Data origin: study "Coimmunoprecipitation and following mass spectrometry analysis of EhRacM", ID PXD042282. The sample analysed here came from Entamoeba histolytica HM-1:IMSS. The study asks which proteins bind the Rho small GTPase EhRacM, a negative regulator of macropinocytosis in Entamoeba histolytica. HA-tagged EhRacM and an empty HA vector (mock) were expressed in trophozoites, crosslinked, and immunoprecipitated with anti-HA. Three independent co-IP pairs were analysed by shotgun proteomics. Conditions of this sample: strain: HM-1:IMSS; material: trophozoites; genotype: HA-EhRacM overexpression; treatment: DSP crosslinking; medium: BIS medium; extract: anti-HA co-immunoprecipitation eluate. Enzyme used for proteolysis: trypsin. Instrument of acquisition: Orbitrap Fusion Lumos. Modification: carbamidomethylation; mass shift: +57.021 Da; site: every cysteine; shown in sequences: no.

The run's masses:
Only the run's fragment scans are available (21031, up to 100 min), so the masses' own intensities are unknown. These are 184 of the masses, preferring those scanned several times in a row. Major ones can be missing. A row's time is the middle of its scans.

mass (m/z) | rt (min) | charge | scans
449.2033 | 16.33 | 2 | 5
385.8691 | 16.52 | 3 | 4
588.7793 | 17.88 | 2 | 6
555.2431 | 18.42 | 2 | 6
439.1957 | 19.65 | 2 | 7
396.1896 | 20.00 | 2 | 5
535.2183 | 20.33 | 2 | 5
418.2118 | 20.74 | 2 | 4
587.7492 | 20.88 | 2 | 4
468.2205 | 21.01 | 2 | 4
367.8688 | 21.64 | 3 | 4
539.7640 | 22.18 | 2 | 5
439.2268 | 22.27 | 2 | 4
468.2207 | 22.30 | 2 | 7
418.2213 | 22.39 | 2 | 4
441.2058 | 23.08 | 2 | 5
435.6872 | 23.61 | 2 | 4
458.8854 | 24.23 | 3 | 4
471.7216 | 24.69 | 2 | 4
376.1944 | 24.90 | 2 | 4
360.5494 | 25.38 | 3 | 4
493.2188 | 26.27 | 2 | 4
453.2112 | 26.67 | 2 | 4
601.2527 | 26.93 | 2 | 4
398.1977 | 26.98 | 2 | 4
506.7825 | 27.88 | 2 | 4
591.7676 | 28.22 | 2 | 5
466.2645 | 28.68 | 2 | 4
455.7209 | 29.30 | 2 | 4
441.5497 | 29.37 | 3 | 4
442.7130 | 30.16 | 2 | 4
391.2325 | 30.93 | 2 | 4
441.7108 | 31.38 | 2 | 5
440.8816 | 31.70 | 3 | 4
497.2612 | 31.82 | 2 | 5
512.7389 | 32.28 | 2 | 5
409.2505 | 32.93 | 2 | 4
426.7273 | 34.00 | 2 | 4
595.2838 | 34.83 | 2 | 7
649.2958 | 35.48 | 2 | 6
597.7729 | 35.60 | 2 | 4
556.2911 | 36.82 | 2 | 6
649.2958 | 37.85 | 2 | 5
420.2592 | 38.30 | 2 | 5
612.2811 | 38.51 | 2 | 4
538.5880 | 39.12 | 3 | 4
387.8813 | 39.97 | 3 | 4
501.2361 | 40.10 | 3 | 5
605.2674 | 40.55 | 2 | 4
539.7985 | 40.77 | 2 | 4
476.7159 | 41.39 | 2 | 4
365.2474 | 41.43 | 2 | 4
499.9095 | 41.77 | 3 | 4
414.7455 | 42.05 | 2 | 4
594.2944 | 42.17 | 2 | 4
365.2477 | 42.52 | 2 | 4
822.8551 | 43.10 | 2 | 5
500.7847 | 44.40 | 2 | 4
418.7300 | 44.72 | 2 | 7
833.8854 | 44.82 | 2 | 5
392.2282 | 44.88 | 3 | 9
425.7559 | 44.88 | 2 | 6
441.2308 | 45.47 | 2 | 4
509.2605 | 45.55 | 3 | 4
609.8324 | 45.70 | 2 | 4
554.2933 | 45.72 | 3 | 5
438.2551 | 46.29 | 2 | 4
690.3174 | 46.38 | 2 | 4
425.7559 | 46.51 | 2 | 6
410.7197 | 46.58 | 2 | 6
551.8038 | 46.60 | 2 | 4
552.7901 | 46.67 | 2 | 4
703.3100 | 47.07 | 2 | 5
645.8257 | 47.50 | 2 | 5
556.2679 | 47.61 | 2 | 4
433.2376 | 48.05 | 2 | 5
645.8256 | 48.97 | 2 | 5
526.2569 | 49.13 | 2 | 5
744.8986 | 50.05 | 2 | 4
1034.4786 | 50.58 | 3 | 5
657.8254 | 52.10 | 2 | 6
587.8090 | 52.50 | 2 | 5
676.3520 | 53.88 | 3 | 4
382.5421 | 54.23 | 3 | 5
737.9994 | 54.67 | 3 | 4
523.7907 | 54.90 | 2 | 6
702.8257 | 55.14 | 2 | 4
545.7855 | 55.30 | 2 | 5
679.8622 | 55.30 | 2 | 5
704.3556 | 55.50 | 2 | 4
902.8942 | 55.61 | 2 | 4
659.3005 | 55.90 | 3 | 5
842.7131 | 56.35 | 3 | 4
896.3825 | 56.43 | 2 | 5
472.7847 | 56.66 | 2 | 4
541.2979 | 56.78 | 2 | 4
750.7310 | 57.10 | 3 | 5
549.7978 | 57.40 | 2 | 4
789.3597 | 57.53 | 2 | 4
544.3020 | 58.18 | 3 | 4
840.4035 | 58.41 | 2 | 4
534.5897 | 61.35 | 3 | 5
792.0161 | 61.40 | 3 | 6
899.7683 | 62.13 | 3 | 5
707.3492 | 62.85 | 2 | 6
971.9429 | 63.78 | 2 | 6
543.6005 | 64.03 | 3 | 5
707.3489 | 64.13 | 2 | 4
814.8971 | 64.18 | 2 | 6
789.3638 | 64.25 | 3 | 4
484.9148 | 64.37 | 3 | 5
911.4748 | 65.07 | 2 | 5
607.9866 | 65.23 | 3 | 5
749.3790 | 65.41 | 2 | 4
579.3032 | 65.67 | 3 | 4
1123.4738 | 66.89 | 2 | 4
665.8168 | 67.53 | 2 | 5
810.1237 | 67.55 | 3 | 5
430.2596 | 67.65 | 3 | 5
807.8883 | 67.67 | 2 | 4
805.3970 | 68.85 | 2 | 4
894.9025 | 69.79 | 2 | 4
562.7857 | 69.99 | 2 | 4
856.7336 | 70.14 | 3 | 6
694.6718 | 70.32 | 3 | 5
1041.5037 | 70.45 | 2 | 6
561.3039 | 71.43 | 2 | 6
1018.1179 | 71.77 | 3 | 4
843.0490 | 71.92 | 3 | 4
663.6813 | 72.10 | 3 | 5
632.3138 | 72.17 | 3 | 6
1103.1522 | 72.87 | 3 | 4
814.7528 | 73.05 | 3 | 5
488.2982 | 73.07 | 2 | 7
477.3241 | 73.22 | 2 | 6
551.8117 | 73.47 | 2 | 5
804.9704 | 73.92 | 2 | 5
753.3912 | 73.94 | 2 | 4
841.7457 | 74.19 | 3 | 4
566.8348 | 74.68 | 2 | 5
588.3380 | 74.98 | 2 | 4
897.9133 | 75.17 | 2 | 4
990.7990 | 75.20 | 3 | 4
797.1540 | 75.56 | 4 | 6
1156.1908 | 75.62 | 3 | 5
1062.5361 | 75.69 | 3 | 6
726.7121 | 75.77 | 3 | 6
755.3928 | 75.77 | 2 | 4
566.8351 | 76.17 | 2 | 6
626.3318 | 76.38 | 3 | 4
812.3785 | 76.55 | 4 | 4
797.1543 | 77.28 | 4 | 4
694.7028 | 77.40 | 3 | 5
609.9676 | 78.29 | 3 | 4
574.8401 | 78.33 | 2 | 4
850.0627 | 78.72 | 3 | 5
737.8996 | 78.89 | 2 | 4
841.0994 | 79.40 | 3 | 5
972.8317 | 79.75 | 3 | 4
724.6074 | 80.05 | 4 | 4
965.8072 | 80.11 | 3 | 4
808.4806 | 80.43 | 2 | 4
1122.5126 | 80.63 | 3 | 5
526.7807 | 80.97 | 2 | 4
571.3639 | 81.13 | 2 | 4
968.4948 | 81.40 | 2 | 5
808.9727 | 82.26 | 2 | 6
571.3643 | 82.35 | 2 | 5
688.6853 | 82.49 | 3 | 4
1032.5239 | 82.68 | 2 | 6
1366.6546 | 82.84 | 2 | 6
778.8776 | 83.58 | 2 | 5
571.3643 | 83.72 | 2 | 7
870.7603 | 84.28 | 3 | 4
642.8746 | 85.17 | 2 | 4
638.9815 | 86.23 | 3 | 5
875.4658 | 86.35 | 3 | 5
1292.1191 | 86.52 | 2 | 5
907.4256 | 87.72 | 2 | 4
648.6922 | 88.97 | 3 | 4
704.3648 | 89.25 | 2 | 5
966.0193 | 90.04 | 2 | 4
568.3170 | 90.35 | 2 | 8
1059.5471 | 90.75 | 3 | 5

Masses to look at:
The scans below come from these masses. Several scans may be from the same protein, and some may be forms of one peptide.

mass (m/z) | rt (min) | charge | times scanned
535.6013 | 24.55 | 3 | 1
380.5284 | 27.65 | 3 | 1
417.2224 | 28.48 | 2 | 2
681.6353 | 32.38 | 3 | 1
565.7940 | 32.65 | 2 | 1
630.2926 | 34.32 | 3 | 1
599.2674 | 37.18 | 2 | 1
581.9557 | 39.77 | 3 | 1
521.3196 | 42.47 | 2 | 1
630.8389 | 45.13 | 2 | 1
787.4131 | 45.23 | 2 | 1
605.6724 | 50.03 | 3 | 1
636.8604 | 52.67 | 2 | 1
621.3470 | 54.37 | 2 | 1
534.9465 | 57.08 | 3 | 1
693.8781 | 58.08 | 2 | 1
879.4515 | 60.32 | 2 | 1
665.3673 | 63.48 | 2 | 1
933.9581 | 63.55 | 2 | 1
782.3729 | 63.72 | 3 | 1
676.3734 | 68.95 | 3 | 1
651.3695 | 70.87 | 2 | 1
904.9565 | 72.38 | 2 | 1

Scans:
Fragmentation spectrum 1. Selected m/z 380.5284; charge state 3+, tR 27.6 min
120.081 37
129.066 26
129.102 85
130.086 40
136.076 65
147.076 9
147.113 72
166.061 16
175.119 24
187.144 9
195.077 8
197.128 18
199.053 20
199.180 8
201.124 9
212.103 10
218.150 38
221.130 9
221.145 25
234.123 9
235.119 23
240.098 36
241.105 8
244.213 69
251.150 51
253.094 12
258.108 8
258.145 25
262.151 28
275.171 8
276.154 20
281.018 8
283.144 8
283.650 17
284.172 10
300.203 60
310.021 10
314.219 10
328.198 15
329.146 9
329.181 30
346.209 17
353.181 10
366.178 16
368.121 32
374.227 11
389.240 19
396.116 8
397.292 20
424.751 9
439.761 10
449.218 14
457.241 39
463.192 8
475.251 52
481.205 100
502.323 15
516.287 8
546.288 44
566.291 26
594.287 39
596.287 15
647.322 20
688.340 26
First choice: LHDDLAEQAK
Estimated confidence: 99%
Source protein: Myosin heavy chain (EHI_140720, C4M3P4)
Fragment ions: 129.102 y1-H2O, 130.086 y1-NH3, 147.113 y1, 201.124 y2-NH3, 218.150 y2, 241.105 b4 2+, 251.150 b2, 328.198 y3-H2O, 329.146 AEQ internal, 329.181 y3-NH3, 346.209 y3, 366.178 b3, 368.121 HDD internal, 457.241 y4-H2O, 463.192 b4-H2O, 475.251 y4, 481.205 b4, 546.288 y5, 566.291 a5, 594.287 b5

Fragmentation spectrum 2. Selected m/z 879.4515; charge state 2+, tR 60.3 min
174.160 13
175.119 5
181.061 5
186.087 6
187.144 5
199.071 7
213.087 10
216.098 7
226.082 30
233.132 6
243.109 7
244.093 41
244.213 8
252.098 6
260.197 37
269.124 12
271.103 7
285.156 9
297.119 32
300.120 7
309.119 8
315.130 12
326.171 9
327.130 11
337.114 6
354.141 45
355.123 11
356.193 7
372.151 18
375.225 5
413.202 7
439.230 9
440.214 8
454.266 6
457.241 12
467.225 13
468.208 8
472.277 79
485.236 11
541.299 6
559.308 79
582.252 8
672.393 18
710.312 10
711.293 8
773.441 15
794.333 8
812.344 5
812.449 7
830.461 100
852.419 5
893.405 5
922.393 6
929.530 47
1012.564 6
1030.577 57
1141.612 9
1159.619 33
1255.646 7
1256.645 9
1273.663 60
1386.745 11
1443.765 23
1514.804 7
First choice: ENAGLNETVGTISPDLK
Estimated confidence: 99%
Source protein: Myosin heavy chain (EHI_140720, C4M3P4)
Fragment ions: 186.087 NA internal, 213.087 PD internal, 216.098 a2, 226.082 b2-H2O, 243.109 NAG internal, 244.093 b2, 260.197 y2, 285.156 GLN internal, 297.119 b3-H2O, 300.120 SPD internal, 315.130 b3, 326.171 PDL internal, 354.141 b4-H2O, 355.123 b4-NH3, 356.193 NAGL internal, 372.151 b4, 375.225 y3, 413.202 ISPD internal, 454.266 y4-H2O, 457.241 a5, 467.225 b5-H2O, 468.208 b5-NH3, 472.277 y4, 485.236 b5, 541.299 y5-H2O, 559.308 y5, 582.252 b6-NH3, 672.393 y6, 710.312 b7-H2O, 711.293 b7-NH3, 773.441 y7, 812.344 b8-NH3, 812.449 y8-H2O, 830.461 y8, 929.530 y9, 1012.564 y10-H2O, 1030.577 y10, 1141.612 y11-H2O, 1159.619 y11, 1255.646 y12-H2O, 1256.645 y12-NH3, 1273.663 y12, 1386.745 y13, 1443.765 y14, 1514.804 y15

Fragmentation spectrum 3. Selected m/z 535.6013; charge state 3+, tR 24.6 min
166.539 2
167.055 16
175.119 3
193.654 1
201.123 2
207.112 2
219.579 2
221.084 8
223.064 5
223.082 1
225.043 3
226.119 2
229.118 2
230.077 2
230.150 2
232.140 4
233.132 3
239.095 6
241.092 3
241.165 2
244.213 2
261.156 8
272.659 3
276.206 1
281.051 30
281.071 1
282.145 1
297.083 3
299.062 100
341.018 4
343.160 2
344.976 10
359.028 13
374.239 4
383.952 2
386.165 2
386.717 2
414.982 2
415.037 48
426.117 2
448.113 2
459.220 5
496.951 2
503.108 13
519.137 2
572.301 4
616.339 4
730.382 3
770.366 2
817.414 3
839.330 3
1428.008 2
First choice: TKNDLESSNNQINK
Estimated confidence: 90%
Source protein: Myosin heavy chain (EHI_140720, C4M3P4)
Fragment ions: 230.150 b2, 261.156 y2, 374.239 y3, 459.220 b4, 572.301 b5, 616.339 y5, 730.382 y6, 770.366 b7-H2O, 817.414 y7

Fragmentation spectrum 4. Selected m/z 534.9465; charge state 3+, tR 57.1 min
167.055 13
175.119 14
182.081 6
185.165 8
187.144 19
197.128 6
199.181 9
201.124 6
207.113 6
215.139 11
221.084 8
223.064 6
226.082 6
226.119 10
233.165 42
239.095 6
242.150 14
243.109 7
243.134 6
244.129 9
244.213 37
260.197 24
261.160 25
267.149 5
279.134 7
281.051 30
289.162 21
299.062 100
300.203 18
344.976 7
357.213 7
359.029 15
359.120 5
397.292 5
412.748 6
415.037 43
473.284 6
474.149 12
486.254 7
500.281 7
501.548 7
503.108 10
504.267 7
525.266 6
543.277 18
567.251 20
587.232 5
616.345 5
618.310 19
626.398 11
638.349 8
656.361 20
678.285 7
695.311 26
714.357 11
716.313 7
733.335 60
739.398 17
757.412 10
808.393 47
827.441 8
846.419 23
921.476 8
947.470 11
First choice: DKIEGLTLDNEDLK
Estimated confidence: 99%
Source protein: Myosin heavy chain (EHI_140720, C4M3P4)
Fragment ions: 226.119 b2-H2O, 244.129 b2, 260.197 y2, 357.213 b3, 359.120 DNE internal, 474.149 DNED internal, 486.254 b4, 504.267 y4, 525.266 b5-H2O, 543.277 b5, 618.310 y5, 638.349 b6-H2O, 656.361 b6, 716.313 y6-NH3, 733.335 y6, 739.398 b7-H2O, 757.412 b7, 846.419 y7, 947.470 y8

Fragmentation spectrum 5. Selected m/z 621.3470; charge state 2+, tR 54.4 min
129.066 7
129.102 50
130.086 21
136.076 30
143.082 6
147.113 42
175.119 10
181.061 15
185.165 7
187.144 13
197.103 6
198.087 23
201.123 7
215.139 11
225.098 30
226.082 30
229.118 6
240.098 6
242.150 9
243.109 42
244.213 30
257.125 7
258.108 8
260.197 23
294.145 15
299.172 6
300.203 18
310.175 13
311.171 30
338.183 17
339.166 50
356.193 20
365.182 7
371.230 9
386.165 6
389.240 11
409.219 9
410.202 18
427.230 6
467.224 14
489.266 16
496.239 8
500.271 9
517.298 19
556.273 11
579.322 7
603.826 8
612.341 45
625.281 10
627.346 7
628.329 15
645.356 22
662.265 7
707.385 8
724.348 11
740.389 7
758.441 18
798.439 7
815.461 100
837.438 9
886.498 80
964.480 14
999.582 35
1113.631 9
First choice: QNLAGLQQELK
Estimated confidence: 99%
Source protein: Myosin heavy chain (EHI_140720, C4M3P4)
Fragment ions: 129.066 AG internal, 129.102 y1-H2O, 130.086 y1-NH3, 147.113 y1, 225.098 b2-H2O, 226.082 b2-NH3, 240.098 QE-H2O internal, 242.150 LQ internal, 243.109 b2, 257.125 QQ internal, 258.108 QE internal, 260.197 y2, 299.172 NLA internal, 338.183 b3-H2O, 339.166 b3-NH3, 356.193 b3, 371.230 y3-H2O, 386.165 QQE internal, 389.240 y3, 409.219 b4-H2O, 410.202 b4-NH3, 427.230 b4, 467.224 b5-NH3, 500.271 y4-NH3, 517.298 y4, 579.322 b6-H2O, 612.341 parent-H2O 2+, 627.346 y5-H2O, 628.329 y5-NH3, 645.356 y5, 707.385 b7-H2O, 758.441 y6, 798.439 y7-NH3, 815.461 y7, 886.498 y8, 964.480 b9-H2O, 999.582 y9, 1113.631 y10
Likely interfering peptide: SSKDEDM[Oxidation]LTLVEADYK [z=3] - 310.175 y2, 496.239 y4, 625.281 y5, 662.265 b6, 724.348 y6, 837.438 y7

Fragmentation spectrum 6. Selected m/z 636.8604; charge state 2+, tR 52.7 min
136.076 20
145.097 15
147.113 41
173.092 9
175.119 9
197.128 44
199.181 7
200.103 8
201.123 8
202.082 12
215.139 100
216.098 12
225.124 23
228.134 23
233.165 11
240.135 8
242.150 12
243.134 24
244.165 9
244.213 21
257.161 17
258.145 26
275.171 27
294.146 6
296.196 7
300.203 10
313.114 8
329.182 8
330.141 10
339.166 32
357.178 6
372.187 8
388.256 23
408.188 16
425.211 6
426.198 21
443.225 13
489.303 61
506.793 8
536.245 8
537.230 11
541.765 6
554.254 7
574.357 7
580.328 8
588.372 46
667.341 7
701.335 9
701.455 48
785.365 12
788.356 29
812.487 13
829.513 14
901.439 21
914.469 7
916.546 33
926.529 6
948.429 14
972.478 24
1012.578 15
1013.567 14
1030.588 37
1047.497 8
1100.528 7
First choice: ELNSQLVTLQK
Estimated confidence: 99%
Source protein: Myosin heavy chain (EHI_140720, C4M3P4)
Fragment ions: 147.113 y1, 201.123 VT internal, 202.082 NS internal, 215.139 a2, 216.098 SQ internal, 225.124 b2-H2O, 228.134 LN internal, 242.150 QL internal, 243.134 b2, 257.161 y2-H2O, 258.145 y2-NH3, 275.171 y2, 329.182 a3, 330.141 NSQ internal, 339.166 b3-H2O, 357.178 b3, 388.256 y3, 426.198 b4-H2O, 443.225 LNSQ internal, 489.303 y4, 506.793 y9-H2O 2+, 554.254 b5-H2O, 588.372 y5, 667.341 b6-H2O, 701.455 y6, 812.487 y7-NH3, 829.513 y7, 916.546 y8, 1012.578 y9-H2O, 1013.567 y9-NH3, 1030.588 y9
Likely interfering peptide: TAQALSYEFSR [z=2] - 173.092 b2, 175.119 y1, 372.187 b4, 788.356 y6, 901.439 y7, 972.478 y8

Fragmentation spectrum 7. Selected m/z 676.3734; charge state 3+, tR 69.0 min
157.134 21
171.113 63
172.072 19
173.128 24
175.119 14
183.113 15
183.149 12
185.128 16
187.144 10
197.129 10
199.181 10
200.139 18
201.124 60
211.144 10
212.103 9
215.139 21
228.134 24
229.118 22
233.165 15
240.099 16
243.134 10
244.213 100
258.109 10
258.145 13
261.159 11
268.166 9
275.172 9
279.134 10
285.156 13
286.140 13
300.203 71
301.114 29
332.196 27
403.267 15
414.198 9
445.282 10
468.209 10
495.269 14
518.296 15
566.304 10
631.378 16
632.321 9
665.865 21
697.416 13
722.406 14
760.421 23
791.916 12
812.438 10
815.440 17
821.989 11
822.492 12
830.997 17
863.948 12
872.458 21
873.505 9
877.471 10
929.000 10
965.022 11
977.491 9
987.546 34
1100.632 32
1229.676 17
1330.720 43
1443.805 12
First choice: VALNGEITELNLELDKQK
Estimated confidence: 99%
Source protein: Myosin heavy chain (EHI_140720, C4M3P4)
Fragment ions: 171.113 b2, 258.145 y2-NH3, 275.172 y2, 285.156 LNG internal, 301.114 NGE internal, 403.267 y3, 414.198 LNGE internal, 518.296 y4, 631.378 y5, 665.865 y11 2+, 722.406 y12 2+, 760.421 y6, 815.440 y14 2+, 863.948 y15-NH3 2+, 872.458 y15 2+, 873.505 y7, 929.000 y16 2+, 987.546 y8, 1100.632 y9, 1229.676 y10, 1330.720 y11, 1443.805 y12

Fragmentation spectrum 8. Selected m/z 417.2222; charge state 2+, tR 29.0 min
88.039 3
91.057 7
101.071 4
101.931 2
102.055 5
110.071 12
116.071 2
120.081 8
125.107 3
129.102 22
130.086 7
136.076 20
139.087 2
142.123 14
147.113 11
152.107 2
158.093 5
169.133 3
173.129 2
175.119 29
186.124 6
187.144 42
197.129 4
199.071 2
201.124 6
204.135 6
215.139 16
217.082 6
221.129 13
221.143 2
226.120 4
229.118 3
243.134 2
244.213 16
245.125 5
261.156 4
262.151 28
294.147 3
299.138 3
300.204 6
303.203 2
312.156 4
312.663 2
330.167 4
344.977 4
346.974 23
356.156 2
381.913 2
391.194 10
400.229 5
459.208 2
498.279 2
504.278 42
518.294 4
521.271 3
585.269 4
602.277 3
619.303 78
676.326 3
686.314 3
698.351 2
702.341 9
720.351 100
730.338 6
First choice: ITDLESR
Estimated confidence: 99%
Source protein: Myosin heavy chain (EHI_140720, C4M3P4)
Fragment ions: 88.039 Imm-D, 102.055 Imm-E, 158.093 y1-NH3, 175.119 y1, 187.144 a2, 197.129 b2-H2O, 199.071 TD-H2O internal, 201.124 DL-CO internal, 215.139 b2, 217.082 TD internal, 229.118 DL internal, 243.134 LE internal, 245.125 y2-NH3, 262.151 y2, 312.156 b3-H2O, 330.167 b3, 391.194 y3, 459.208 TDLE internal, 504.278 y4, 602.277 y5-NH3, 619.303 y5, 702.341 y6-H2O, 720.351 y6

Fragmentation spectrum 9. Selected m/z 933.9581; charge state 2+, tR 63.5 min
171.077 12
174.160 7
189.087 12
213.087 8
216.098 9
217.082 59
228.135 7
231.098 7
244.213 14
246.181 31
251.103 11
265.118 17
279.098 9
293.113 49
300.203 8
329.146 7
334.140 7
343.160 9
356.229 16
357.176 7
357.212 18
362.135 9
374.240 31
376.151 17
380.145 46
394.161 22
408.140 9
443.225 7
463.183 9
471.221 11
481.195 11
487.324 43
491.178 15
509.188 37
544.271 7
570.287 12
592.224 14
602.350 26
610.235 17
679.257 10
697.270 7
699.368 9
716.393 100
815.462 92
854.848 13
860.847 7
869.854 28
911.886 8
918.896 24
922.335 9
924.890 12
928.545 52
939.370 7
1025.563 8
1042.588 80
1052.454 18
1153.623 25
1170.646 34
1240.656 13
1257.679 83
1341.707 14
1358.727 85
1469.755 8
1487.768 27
First choice: TDYETSQNLVNDLQVK
Estimated confidence: 99%
Source protein: Myosin heavy chain (EHI_140720, C4M3P4)
Fragment ions: 189.087 a2, 213.087 ET-H2O internal, 216.098 SQ internal, 217.082 b2, 228.135 NL internal, 231.098 ET internal, 246.181 y2, 251.103 DY-CO internal, 265.118 YE-CO internal, 279.098 DY internal, 293.113 YE internal, 329.146 VND internal, 343.160 NDL internal, 356.229 y3-H2O, 357.176 DLQ internal, 357.212 y3-NH3, 362.135 b3-H2O, 374.240 y3, 376.151 YET-H2O internal, 380.145 b3, 394.161 YET internal, 408.140 DYE internal, 443.225 SQNL internal, 471.221 NDLQ internal, 481.195 a4, 487.324 y4, 491.178 b4-H2O, 509.188 b4, 592.224 b5-H2O, 602.350 y5, 610.235 b5, 679.257 b6-H2O, 697.270 b6, 699.368 y6-NH3, 716.393 y6, 815.462 y7, 922.335 b8-NH3, 928.545 y8, 939.370 b8, 1025.563 y9-NH3, 1042.588 y9, 1052.454 b9, 1153.623 y10-NH3, 1170.646 y10, 1240.656 y11-NH3, 1257.679 y11, 1341.707 y12-NH3, 1358.727 y12, 1469.755 y13-H2O, 1487.768 y13

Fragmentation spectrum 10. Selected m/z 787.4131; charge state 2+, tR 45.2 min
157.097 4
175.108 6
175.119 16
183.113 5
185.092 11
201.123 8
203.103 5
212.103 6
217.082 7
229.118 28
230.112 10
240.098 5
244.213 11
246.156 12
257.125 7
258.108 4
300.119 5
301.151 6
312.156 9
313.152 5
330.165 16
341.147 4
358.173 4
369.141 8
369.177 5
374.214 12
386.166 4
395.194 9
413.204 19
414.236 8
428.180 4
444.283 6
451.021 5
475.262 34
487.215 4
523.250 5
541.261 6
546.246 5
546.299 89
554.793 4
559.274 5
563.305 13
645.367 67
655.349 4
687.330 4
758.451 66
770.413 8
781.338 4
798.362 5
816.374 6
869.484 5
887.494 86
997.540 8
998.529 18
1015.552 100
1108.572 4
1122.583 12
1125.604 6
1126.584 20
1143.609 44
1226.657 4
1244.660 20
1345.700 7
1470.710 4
First choice: LDTTQQELVATQAR
Estimated confidence: 99%
Source protein: Myosin heavy chain (EHI_140720, C4M3P4)
Fragment ions: 175.108 TT-CO internal, 175.119 y1, 185.092 TT-H2O internal, 201.123 a2, 203.103 TT internal, 212.103 TQ-H2O internal, 217.082 DT internal, 229.118 b2, 230.112 TQ internal, 240.098 QE-H2O internal, 246.156 y2, 257.125 QQ internal, 258.108 QE internal, 301.151 ATQ internal, 312.156 b3-H2O, 330.165 b3, 358.173 TQQ internal, 374.214 y3, 386.166 QQE internal, 413.204 b4-H2O, 475.262 y4, 487.215 TQQE internal, 541.261 b5-H2O, 546.299 y5, 559.274 b5, 563.305 y10-H2O 2+, 645.367 y6, 687.330 b6, 758.451 y7, 798.362 b7-H2O, 816.374 b7, 869.484 y8-H2O, 887.494 y8, 997.540 y9-H2O, 998.529 y9-NH3, 1015.552 y9, 1125.604 y10-H2O, 1126.584 y10-NH3, 1143.609 y10, 1226.657 y11-H2O, 1244.660 y11, 1345.700 y12

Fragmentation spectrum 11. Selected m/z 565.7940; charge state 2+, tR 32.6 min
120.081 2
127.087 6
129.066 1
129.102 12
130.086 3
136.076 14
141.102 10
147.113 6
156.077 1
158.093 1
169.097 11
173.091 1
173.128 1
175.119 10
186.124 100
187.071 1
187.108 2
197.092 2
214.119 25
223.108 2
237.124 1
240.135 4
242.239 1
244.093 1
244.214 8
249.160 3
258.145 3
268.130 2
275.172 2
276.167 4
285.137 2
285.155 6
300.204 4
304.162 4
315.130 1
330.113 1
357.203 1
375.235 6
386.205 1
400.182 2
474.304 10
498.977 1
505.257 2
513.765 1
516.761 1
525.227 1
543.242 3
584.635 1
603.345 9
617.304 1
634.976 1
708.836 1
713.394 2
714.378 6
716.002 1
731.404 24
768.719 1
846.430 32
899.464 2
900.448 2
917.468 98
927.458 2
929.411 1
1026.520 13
First choice: NVADQEVVTR
Estimated confidence: 99%
Source protein: Myosin heavy chain (EHI_140720, C4M3P4)
Fragment ions: 158.093 y1-NH3, 175.119 y1, 186.124 a2, 187.071 AD internal, 197.092 b2-NH3, 214.119 b2, 244.093 DQ internal, 268.130 b3-NH3, 276.167 y2, 285.155 b3, 315.130 ADQ internal, 357.203 y6-H2O 2+, 375.235 y3, 400.182 b4, 474.304 y4, 603.345 y5, 713.394 y6-H2O, 714.378 y6-NH3, 731.404 y6, 846.430 y7, 899.464 y8-H2O, 900.448 y8-NH3, 917.468 y8

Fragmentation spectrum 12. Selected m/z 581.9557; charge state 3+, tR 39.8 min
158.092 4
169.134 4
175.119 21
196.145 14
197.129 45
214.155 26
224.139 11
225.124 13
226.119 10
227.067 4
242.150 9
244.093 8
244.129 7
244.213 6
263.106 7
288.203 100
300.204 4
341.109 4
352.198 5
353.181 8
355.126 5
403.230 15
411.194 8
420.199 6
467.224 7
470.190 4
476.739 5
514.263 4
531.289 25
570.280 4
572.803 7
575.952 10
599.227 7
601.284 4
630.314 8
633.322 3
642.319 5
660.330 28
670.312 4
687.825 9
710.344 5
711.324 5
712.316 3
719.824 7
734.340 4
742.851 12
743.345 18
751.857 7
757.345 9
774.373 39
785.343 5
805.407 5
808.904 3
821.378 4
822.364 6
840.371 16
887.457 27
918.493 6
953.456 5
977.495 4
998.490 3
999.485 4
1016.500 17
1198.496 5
First choice: QLQDDKELNEQDIR
Estimated confidence: 99%
Source protein: Myosin heavy chain (EHI_140720, C4M3P4)
Fragment ions: 158.092 y1-NH3, 175.119 y1, 214.155 a2, 224.139 b2-H2O, 225.124 b2-NH3, 242.150 b2, 244.093 QD internal, 244.129 DK internal, 288.203 y2, 352.198 b3-H2O, 353.181 b3-NH3, 403.230 y3, 420.199 b7-H2O 2+, 467.224 b4-H2O, 476.739 b8-H2O 2+, 514.263 y4-NH3, 531.289 y4, 572.803 y9 2+, 575.952 parent-H2O 3+, 630.314 y10 2+, 642.319 y5-H2O, 660.330 y5, 687.825 y11 2+, 710.344 b6-H2O, 711.324 b6-NH3, 719.824 b12-H2O 2+, 742.851 y12-H2O 2+, 743.345 y12-NH3 2+, 751.857 y12 2+, 757.345 y6-NH3, 774.373 y6, 840.371 b7-NH3, 887.457 y7, 953.456 b8-NH3, 998.490 y8-H2O, 1016.500 y8

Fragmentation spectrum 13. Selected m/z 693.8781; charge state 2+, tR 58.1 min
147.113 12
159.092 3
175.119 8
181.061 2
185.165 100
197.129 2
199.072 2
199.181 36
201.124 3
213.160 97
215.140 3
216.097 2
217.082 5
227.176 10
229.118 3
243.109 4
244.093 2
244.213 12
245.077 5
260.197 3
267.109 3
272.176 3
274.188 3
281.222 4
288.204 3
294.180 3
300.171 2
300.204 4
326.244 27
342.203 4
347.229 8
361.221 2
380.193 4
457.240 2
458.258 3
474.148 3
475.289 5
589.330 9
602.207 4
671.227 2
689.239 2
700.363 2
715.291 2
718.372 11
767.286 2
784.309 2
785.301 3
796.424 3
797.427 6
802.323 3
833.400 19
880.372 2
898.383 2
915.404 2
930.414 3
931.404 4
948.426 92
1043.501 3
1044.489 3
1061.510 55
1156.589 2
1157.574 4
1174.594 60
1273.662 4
First choice: LVLIDDENQSLK
Estimated confidence: 99%
Source protein: Myosin heavy chain (EHI_140720, C4M3P4)
Fragment ions: 147.113 y1, 185.165 a2, 199.181 LI-CO internal, 201.124 SL internal, 213.160 b2, 216.097 QS internal, 217.082 DE-CO internal, 227.176 LI internal, 229.118 ID internal, 243.109 NQ internal, 244.093 EN internal, 245.077 DE internal, 260.197 y2, 326.244 b3, 342.203 LID internal, 347.229 y3, 458.258 y4-NH3, 474.148 DDEN internal, 475.289 y4, 589.330 y5, 700.363 y6-H2O, 718.372 y6, 833.400 y7, 930.414 y8-H2O, 931.404 y8-NH3, 948.426 y8, 1043.501 y9-H2O, 1044.489 y9-NH3, 1061.510 y9, 1156.589 y10-H2O, 1157.574 y10-NH3, 1174.594 y10, 1273.662 y11

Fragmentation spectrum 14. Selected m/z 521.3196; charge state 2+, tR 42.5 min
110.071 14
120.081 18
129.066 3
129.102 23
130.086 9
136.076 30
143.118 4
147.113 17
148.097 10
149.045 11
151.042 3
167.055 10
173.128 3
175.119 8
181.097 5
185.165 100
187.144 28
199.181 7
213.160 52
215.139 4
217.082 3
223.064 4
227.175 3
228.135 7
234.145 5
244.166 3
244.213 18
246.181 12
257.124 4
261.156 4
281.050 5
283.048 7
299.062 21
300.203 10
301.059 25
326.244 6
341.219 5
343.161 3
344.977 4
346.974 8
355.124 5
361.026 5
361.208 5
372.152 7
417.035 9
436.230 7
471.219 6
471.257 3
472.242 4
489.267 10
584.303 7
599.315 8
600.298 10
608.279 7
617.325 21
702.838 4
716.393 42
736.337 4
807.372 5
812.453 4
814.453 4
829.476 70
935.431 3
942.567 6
First choice: VIIVQQDVK
Estimated confidence: 99%
Source protein: Myosin heavy chain (EHI_140720, C4M3P4)
Fragment ions: 129.102 y1-H2O, 130.086 y1-NH3, 147.113 y1, 185.165 a2, 199.181 II-CO internal, 213.160 b2, 227.175 II internal, 228.135 VQ internal, 246.181 y2, 257.124 QQ internal, 326.244 b3, 341.219 IVQ internal, 343.161 QDV internal, 361.208 y3, 372.152 QQD internal, 471.219 VQQD internal, 471.257 y4-H2O, 472.242 y4-NH3, 489.267 y4, 599.315 y5-H2O, 600.298 y5-NH3, 617.325 y5, 716.393 y6, 812.453 y7-NH3, 829.476 y7, 942.567 y8

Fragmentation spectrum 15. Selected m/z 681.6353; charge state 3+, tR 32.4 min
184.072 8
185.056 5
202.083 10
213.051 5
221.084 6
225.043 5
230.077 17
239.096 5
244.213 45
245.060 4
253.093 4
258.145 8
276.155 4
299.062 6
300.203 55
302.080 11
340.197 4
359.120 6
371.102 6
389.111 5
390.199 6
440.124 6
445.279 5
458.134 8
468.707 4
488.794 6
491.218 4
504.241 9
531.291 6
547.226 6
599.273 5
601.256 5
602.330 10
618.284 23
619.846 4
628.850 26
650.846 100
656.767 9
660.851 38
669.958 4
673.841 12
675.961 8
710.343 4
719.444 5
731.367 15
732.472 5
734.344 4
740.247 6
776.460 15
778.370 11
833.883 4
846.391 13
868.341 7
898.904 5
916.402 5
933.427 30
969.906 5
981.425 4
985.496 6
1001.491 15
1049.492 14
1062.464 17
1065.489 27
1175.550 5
First choice: NDEEHDKLESDINNNEK
Estimated confidence: 99%
Source protein: Myosin heavy chain (EHI_140720, C4M3P4)
Fragment ions: 202.083 a2, 213.051 b2-NH3, 230.077 b2, 258.145 y2-H2O, 276.155 y2, 359.120 b3, 390.199 y3, 491.218 b8 2+, 504.241 y4, 547.226 b9-NH3 2+, 601.256 y5-NH3, 618.284 y5, 656.767 b11 2+, 675.961 parent-NH3 3+, 731.367 y6, 740.247 b6, 778.370 y13 2+, 833.883 y14-H2O 2+, 846.391 y7, 868.341 b7, 898.904 y15-NH3 2+, 916.402 y8-NH3, 933.427 y8, 981.425 b8, 1062.464 y9, 1175.550 y10

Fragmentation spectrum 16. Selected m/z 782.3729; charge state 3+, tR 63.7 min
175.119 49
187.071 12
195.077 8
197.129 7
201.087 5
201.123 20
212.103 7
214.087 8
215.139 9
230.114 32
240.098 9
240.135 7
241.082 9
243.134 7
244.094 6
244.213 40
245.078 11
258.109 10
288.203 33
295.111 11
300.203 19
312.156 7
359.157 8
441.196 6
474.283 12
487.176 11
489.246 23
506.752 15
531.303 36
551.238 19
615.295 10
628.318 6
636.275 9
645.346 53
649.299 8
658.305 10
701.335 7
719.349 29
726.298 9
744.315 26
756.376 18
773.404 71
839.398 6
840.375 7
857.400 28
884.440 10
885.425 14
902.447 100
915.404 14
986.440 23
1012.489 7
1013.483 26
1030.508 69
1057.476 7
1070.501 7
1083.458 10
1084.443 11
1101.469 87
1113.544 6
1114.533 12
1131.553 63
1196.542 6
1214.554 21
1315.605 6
First choice: ADGNEKEIEDITQEQNGWIR
Estimated confidence: 99%
Source protein: Myosin heavy chain (EHI_140720, C4M3P4)
Fragment ions: 175.119 y1, 187.071 b2, 197.129 IT-H2O internal, 212.103 TQ-H2O internal, 215.139 IT internal, 230.114 TQ internal, 240.098 QE-H2O internal, 243.134 EI internal, 244.094 b3, 245.078 ED internal, 258.109 QE internal, 288.203 y2, 359.157 TQE internal, 474.283 y3, 487.176 b5, 506.752 y8-H2O 2+, 531.303 y4, 551.238 b10 2+, 628.318 y5-NH3, 645.346 y5, 649.299 b12-H2O 2+, 658.305 b12 2+, 726.298 b7-H2O, 744.315 b7, 756.376 y6-NH3, 773.404 y6, 840.375 b8-NH3, 857.400 b8, 884.440 y7-H2O, 885.425 y7-NH3, 902.447 y7, 986.440 b9, 1012.489 y8-H2O, 1013.483 y8-NH3, 1030.508 y8, 1083.458 b10-H2O, 1084.443 b10-NH3, 1101.469 b10, 1113.544 y9-H2O, 1114.533 y9-NH3, 1131.553 y9, 1196.542 b11-H2O, 1214.554 b11, 1315.605 b12

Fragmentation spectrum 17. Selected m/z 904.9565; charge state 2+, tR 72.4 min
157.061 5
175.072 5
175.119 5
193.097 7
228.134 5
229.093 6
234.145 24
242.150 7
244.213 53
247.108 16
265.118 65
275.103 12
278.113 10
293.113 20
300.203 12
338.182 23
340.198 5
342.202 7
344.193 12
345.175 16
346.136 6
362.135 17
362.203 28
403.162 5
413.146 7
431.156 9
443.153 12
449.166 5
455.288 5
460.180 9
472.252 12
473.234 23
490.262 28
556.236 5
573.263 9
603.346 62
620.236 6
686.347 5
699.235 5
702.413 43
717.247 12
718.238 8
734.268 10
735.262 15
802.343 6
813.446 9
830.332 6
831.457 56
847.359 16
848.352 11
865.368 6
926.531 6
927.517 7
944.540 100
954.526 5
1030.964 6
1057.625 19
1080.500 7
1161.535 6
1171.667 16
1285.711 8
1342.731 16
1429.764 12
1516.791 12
First choice: EYSSGNNILEVLQQSK
Estimated confidence: 99%
Source protein: Myosin heavy chain (EHI_140720, C4M3P4)
Fragment ions: 157.061 SS-H2O internal, 175.072 SS internal, 228.134 NI internal, 229.093 NN internal, 234.145 y2, 242.150 LQ internal, 265.118 a2, 275.103 b2-H2O, 293.113 b2, 342.202 LEV internal, 344.193 y3-H2O, 345.175 y3-NH3, 346.136 SSGN internal, 362.135 b3-H2O, 362.203 y3, 449.166 b4-H2O, 455.288 ILEV internal, 472.252 y4-H2O, 473.234 y4-NH3, 490.262 y4, 603.346 y5, 620.236 b6-H2O, 702.413 y6, 734.268 b7-H2O, 735.262 b7-NH3, 813.446 y7-H2O, 831.457 y7, 847.359 b8-H2O, 865.368 b8, 926.531 y8-H2O, 927.517 y8-NH3, 944.540 y8, 1057.625 y9, 1171.667 y10, 1285.711 y11, 1342.731 y12, 1429.764 y13, 1516.791 y14

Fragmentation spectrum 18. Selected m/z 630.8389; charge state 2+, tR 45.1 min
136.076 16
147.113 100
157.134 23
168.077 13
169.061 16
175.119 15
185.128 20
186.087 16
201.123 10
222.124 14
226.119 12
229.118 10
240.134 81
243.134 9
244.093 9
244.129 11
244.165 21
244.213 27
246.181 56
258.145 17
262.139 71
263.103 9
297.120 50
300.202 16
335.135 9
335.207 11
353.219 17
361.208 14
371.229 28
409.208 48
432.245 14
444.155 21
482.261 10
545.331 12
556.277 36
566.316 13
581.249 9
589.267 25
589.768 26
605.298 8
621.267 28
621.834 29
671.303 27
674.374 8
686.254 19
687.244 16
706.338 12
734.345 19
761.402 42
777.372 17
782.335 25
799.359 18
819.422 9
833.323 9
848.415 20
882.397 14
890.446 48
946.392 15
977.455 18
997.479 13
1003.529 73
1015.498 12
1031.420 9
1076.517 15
First choice: EKLESELADVK
Estimated confidence: 99%
Source protein: Myosin heavy chain (EHI_140720, C4M3P4)
Fragment ions: 147.113 y1, 157.134 LA-CO internal, 185.128 LA internal, 240.134 b2-H2O, 243.134 LE internal, 246.181 y2, 258.145 b2, 353.219 b3-H2O, 361.208 y3, 371.229 b3, 432.245 y4, 482.261 b4-H2O, 545.331 y5, 566.316 y10 2+, 621.834 parent-H2O 2+, 674.374 y6, 761.402 y7, 890.446 y8, 997.479 b9-H2O, 1003.529 y9, 1015.498 b9
Likely interfering peptide: QGQM[Oxidation]QDFFDK [z=2] - 186.087 b2, 262.139 y2, 409.208 y3, 556.277 y4, 671.303 y5, 799.359 y6, 946.392 y7

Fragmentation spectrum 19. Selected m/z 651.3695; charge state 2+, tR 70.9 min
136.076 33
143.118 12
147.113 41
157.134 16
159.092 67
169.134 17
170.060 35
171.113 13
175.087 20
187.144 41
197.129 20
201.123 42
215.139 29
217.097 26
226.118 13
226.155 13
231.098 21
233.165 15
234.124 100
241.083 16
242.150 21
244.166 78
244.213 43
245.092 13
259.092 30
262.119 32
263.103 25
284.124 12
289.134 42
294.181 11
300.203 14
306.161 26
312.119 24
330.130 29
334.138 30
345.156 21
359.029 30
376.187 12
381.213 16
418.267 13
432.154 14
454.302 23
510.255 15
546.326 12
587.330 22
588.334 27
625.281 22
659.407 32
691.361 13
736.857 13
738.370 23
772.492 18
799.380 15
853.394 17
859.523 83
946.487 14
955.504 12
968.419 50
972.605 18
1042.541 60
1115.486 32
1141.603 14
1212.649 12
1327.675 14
First choice: EEAISIIQSAIK
Estimated confidence: 99%
Source protein: Myosin heavy chain (EHI_140720, C4M3P4)
Fragment ions: 147.113 y1, 231.098 a2, 241.083 b2-H2O, 259.092 b2, 312.119 b3-H2O, 330.130 b3, 418.267 y4, 546.326 y5, 659.407 y6, 772.492 y7, 859.523 y8, 972.605 y9, 1042.541 b10
Likely interfering peptide: WFDDIDESFK [z=2] - 294.181 y2, 381.213 y3, 510.255 y4, 625.281 y5, 738.370 y6, 853.394 y7, 968.419 y8, 1115.486 y9

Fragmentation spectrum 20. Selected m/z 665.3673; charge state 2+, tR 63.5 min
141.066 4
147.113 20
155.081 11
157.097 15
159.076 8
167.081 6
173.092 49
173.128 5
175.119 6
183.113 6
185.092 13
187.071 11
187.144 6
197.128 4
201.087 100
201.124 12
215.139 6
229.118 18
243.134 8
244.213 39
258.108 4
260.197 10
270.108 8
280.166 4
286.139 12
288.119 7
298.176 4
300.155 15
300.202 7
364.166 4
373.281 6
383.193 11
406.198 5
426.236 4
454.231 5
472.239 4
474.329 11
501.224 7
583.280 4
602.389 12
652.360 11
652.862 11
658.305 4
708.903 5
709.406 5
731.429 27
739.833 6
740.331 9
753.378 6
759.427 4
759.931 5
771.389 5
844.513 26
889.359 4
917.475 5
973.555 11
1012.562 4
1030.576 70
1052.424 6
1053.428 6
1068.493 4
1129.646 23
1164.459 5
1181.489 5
First choice: AEVGELEQTLIK
Estimated confidence: 99%
Source protein: Myosin heavy chain (EHI_140720, C4M3P4)
Fragment ions: 147.113 y1, 157.097 VG internal, 159.076 GE-CO internal, 173.092 a2, 187.071 GE internal, 187.144 TL-CO internal, 197.128 TL-H2O internal, 201.087 b2, 215.139 TL internal, 243.134 EL internal, 258.108 EQ internal, 260.197 y2, 286.139 EVG internal, 300.155 b3, 373.281 y3, 472.239 LEQT internal, 474.329 y4, 602.389 y5, 731.429 y6, 844.513 y7, 973.555 y8, 1012.562 y9-H2O, 1030.576 y9, 1129.646 y10
Likely interfering peptide: IDATIPSIQYCLDHGCK [z=3] - 229.118 b2, 364.166 y3, 501.224 y4, 889.359 y7, 1052.424 y8

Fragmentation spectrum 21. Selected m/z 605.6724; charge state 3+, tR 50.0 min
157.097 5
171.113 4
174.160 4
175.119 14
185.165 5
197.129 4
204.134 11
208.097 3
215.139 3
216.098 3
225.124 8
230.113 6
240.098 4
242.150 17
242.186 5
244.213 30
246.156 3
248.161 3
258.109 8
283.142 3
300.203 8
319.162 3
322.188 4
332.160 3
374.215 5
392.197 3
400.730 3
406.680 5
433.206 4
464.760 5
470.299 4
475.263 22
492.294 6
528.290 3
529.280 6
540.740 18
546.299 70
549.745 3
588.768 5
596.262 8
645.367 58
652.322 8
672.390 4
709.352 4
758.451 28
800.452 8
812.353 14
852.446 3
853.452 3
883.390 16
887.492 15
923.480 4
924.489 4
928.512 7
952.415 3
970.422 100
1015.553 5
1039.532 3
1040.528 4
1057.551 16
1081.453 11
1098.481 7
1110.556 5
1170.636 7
Against scan 10, this peptide measures about 241.18 Da heavier. Shared peaks include scan 10's y2, y3, y4, y5, y6, y7, y8 and y9. Moved by the same mass: that scan's b2 to 470.299 (b4 here), b5 to 800.452 (b7 here), b6 to 928.512 (b8 here), b7 to 1057.551 (b9 here).
First choice: IKLDTTQQELVATQAR
Estimated confidence: 99%
Source protein: Myosin heavy chain (EHI_140720, C4M3P4)
Fragment ions: 171.113 VA internal, 175.119 y1, 230.113 TQ internal, 240.098 QE-H2O internal, 242.186 b2, 246.156 y2, 258.109 QE internal, 374.215 y3, 400.730 b7 2+, 464.760 b8 2+, 470.299 b4, 475.263 y4, 528.290 y5-H2O, 529.280 b9 2+, 546.299 y5, 645.367 y6, 672.390 b6, 758.451 y7, 800.452 b7, 887.492 y8, 928.512 b8, 1015.553 y9, 1040.528 b9-NH3, 1057.551 b9, 1170.636 b10
Likely interfering peptide: IQSACCGLFR [z=2] - 242.150 b2, 322.188 y2, 492.294 y4, 652.322 y5, 812.353 y6, 883.390 y7, 970.422 y8, 1098.481 y9

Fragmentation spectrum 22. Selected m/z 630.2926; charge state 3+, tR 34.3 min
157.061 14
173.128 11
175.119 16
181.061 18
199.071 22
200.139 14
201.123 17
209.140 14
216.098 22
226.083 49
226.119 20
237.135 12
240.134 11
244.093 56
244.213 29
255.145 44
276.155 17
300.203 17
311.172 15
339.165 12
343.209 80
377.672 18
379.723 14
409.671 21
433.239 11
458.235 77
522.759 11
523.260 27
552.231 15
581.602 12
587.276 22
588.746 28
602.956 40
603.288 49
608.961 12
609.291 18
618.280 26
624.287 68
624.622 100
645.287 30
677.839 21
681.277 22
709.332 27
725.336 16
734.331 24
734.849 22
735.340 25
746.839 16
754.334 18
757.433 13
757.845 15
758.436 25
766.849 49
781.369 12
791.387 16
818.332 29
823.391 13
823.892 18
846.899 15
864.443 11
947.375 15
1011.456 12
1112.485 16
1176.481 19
First choice: ENLDKLTQEHEEM[Oxidation]EK
Estimated confidence: 99%
Source protein: Myosin heavy chain (EHI_140720, C4M3P4)
Fragment ions: 216.098 a2, 226.083 b2-H2O, 244.093 b2, 276.155 y2, 339.165 b3-H2O, 377.672 y6-CH4SO 2+, 409.671 y6 2+, 552.231 y4, 587.276 y14 3+, 588.746 y9 2+, 608.961 parent-CH4SO 3+, 609.291 parent-CH4SO 3+ M+1, 624.287 parent-H2O 3+, 624.622 parent-NH3 3+, 645.287 y10 2+, 681.277 y5, 709.332 y11 2+, 734.849 y12-CH4SO 2+, 754.334 y6-CH4SO, 757.845 y12-H2O 2+, 766.849 y12 2+, 791.387 y13-CH4SO 2+, 818.332 y6, 823.391 y13 2+, 823.892 y13 2+ M+1, 947.375 y7, 1112.485 y9-CH4SO, 1176.481 y9

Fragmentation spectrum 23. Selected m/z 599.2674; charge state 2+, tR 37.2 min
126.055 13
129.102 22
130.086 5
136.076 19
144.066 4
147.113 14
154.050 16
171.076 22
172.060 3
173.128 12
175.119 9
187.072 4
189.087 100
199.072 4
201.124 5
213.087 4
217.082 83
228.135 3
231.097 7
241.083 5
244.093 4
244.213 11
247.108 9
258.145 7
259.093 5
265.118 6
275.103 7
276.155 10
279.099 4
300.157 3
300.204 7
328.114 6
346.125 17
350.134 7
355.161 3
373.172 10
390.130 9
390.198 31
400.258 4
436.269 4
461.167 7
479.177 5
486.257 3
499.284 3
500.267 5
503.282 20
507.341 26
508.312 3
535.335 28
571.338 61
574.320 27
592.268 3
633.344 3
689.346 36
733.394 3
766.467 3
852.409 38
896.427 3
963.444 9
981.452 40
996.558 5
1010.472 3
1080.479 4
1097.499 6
First choice: SEEYDALNEK
Estimated confidence: 99%
Source protein: Myosin heavy chain (EHI_140720, C4M3P4)
Fragment ions: 129.102 y1-H2O, 130.086 y1-NH3, 136.076 Imm-Y, 147.113 y1, 187.072 DA internal, 189.087 a2, 199.072 b2-H2O, 217.082 b2, 228.135 LN internal, 231.097 EE-CO internal, 241.083 EE-H2O internal, 244.093 NE internal, 258.145 y2-H2O, 259.093 EE internal, 276.155 y2, 279.099 YD internal, 300.157 DAL internal, 328.114 b3-H2O, 346.125 b3, 350.134 YDA internal, 373.172 y3-NH3, 390.198 y3, 479.177 EYDA internal, 486.257 y4-NH3, 503.282 y4, 574.320 y5, 689.346 y6, 852.409 y7, 963.444 y8-H2O, 981.452 y8

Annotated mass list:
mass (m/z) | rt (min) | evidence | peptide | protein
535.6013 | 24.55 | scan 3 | TKNDLESSNNQINK | Myosin heavy chain (C4M3P4)
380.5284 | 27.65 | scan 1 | LHDDLAEQAK | Myosin heavy chain (C4M3P4)
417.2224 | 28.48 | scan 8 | ITDLESR | Myosin heavy chain (C4M3P4)
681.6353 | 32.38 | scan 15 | NDEEHDKLESDINNNEK | Myosin heavy chain (C4M3P4)
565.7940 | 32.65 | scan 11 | NVADQEVVTR | Myosin heavy chain (C4M3P4)
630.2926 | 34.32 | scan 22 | ENLDKLTQEHEEM[Oxidation]EK | Myosin heavy chain (C4M3P4)
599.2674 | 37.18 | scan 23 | SEEYDALNEK | Myosin heavy chain (C4M3P4)
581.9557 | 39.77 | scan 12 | QLQDDKELNEQDIR | Myosin heavy chain (C4M3P4)
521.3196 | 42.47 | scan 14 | VIIVQQDVK | Myosin heavy chain (C4M3P4)
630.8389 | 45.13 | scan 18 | EKLESELADVK | Myosin heavy chain (C4M3P4)
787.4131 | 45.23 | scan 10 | LDTTQQELVATQAR | Myosin heavy chain (C4M3P4)
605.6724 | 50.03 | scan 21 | IKLDTTQQELVATQAR | Myosin heavy chain (C4M3P4)
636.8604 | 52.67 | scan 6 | ELNSQLVTLQK | Myosin heavy chain (C4M3P4)
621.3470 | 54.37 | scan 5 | QNLAGLQQELK | Myosin heavy chain (C4M3P4)
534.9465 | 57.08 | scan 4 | DKIEGLTLDNEDLK | Myosin heavy chain (C4M3P4)
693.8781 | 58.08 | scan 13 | LVLIDDENQSLK | Myosin heavy chain (C4M3P4)
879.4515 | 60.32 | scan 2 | ENAGLNETVGTISPDLK | Myosin heavy chain (C4M3P4)
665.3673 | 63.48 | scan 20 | AEVGELEQTLIK | Myosin heavy chain (C4M3P4)
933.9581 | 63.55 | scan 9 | TDYETSQNLVNDLQVK | Myosin heavy chain (C4M3P4)
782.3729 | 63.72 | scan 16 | ADGNEKEIEDITQEQNGWIR | Myosin heavy chain (C4M3P4)
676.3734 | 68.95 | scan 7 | VALNGEITELNLELDKQK | Myosin heavy chain (C4M3P4)
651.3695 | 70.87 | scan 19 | EEAISIIQSAIK | Myosin heavy chain (C4M3P4)
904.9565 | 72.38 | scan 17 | EYSSGNNILEVLQQSK | Myosin heavy chain (C4M3P4)

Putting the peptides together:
- Scans 1, 2, 3, 4, 5, 6, 7, 8, 9, 10, 11, 12, 13, 14, 15, 16, 17, 18, 19, 20, 21, 22 and 23: 23 peptides of Myosin heavy chain (EHI_140720, C4M3P4). These scans cover residues 4-15, 49-60, 133-143, 171-217, 257-270, 287-296, 315-330, 344-359, 369-378, 395-412, 424-437, 481-497, 538-547, 550-577, 595-608, 672-686, 695-703, 723-729 and 804-815 of its 1312 residues.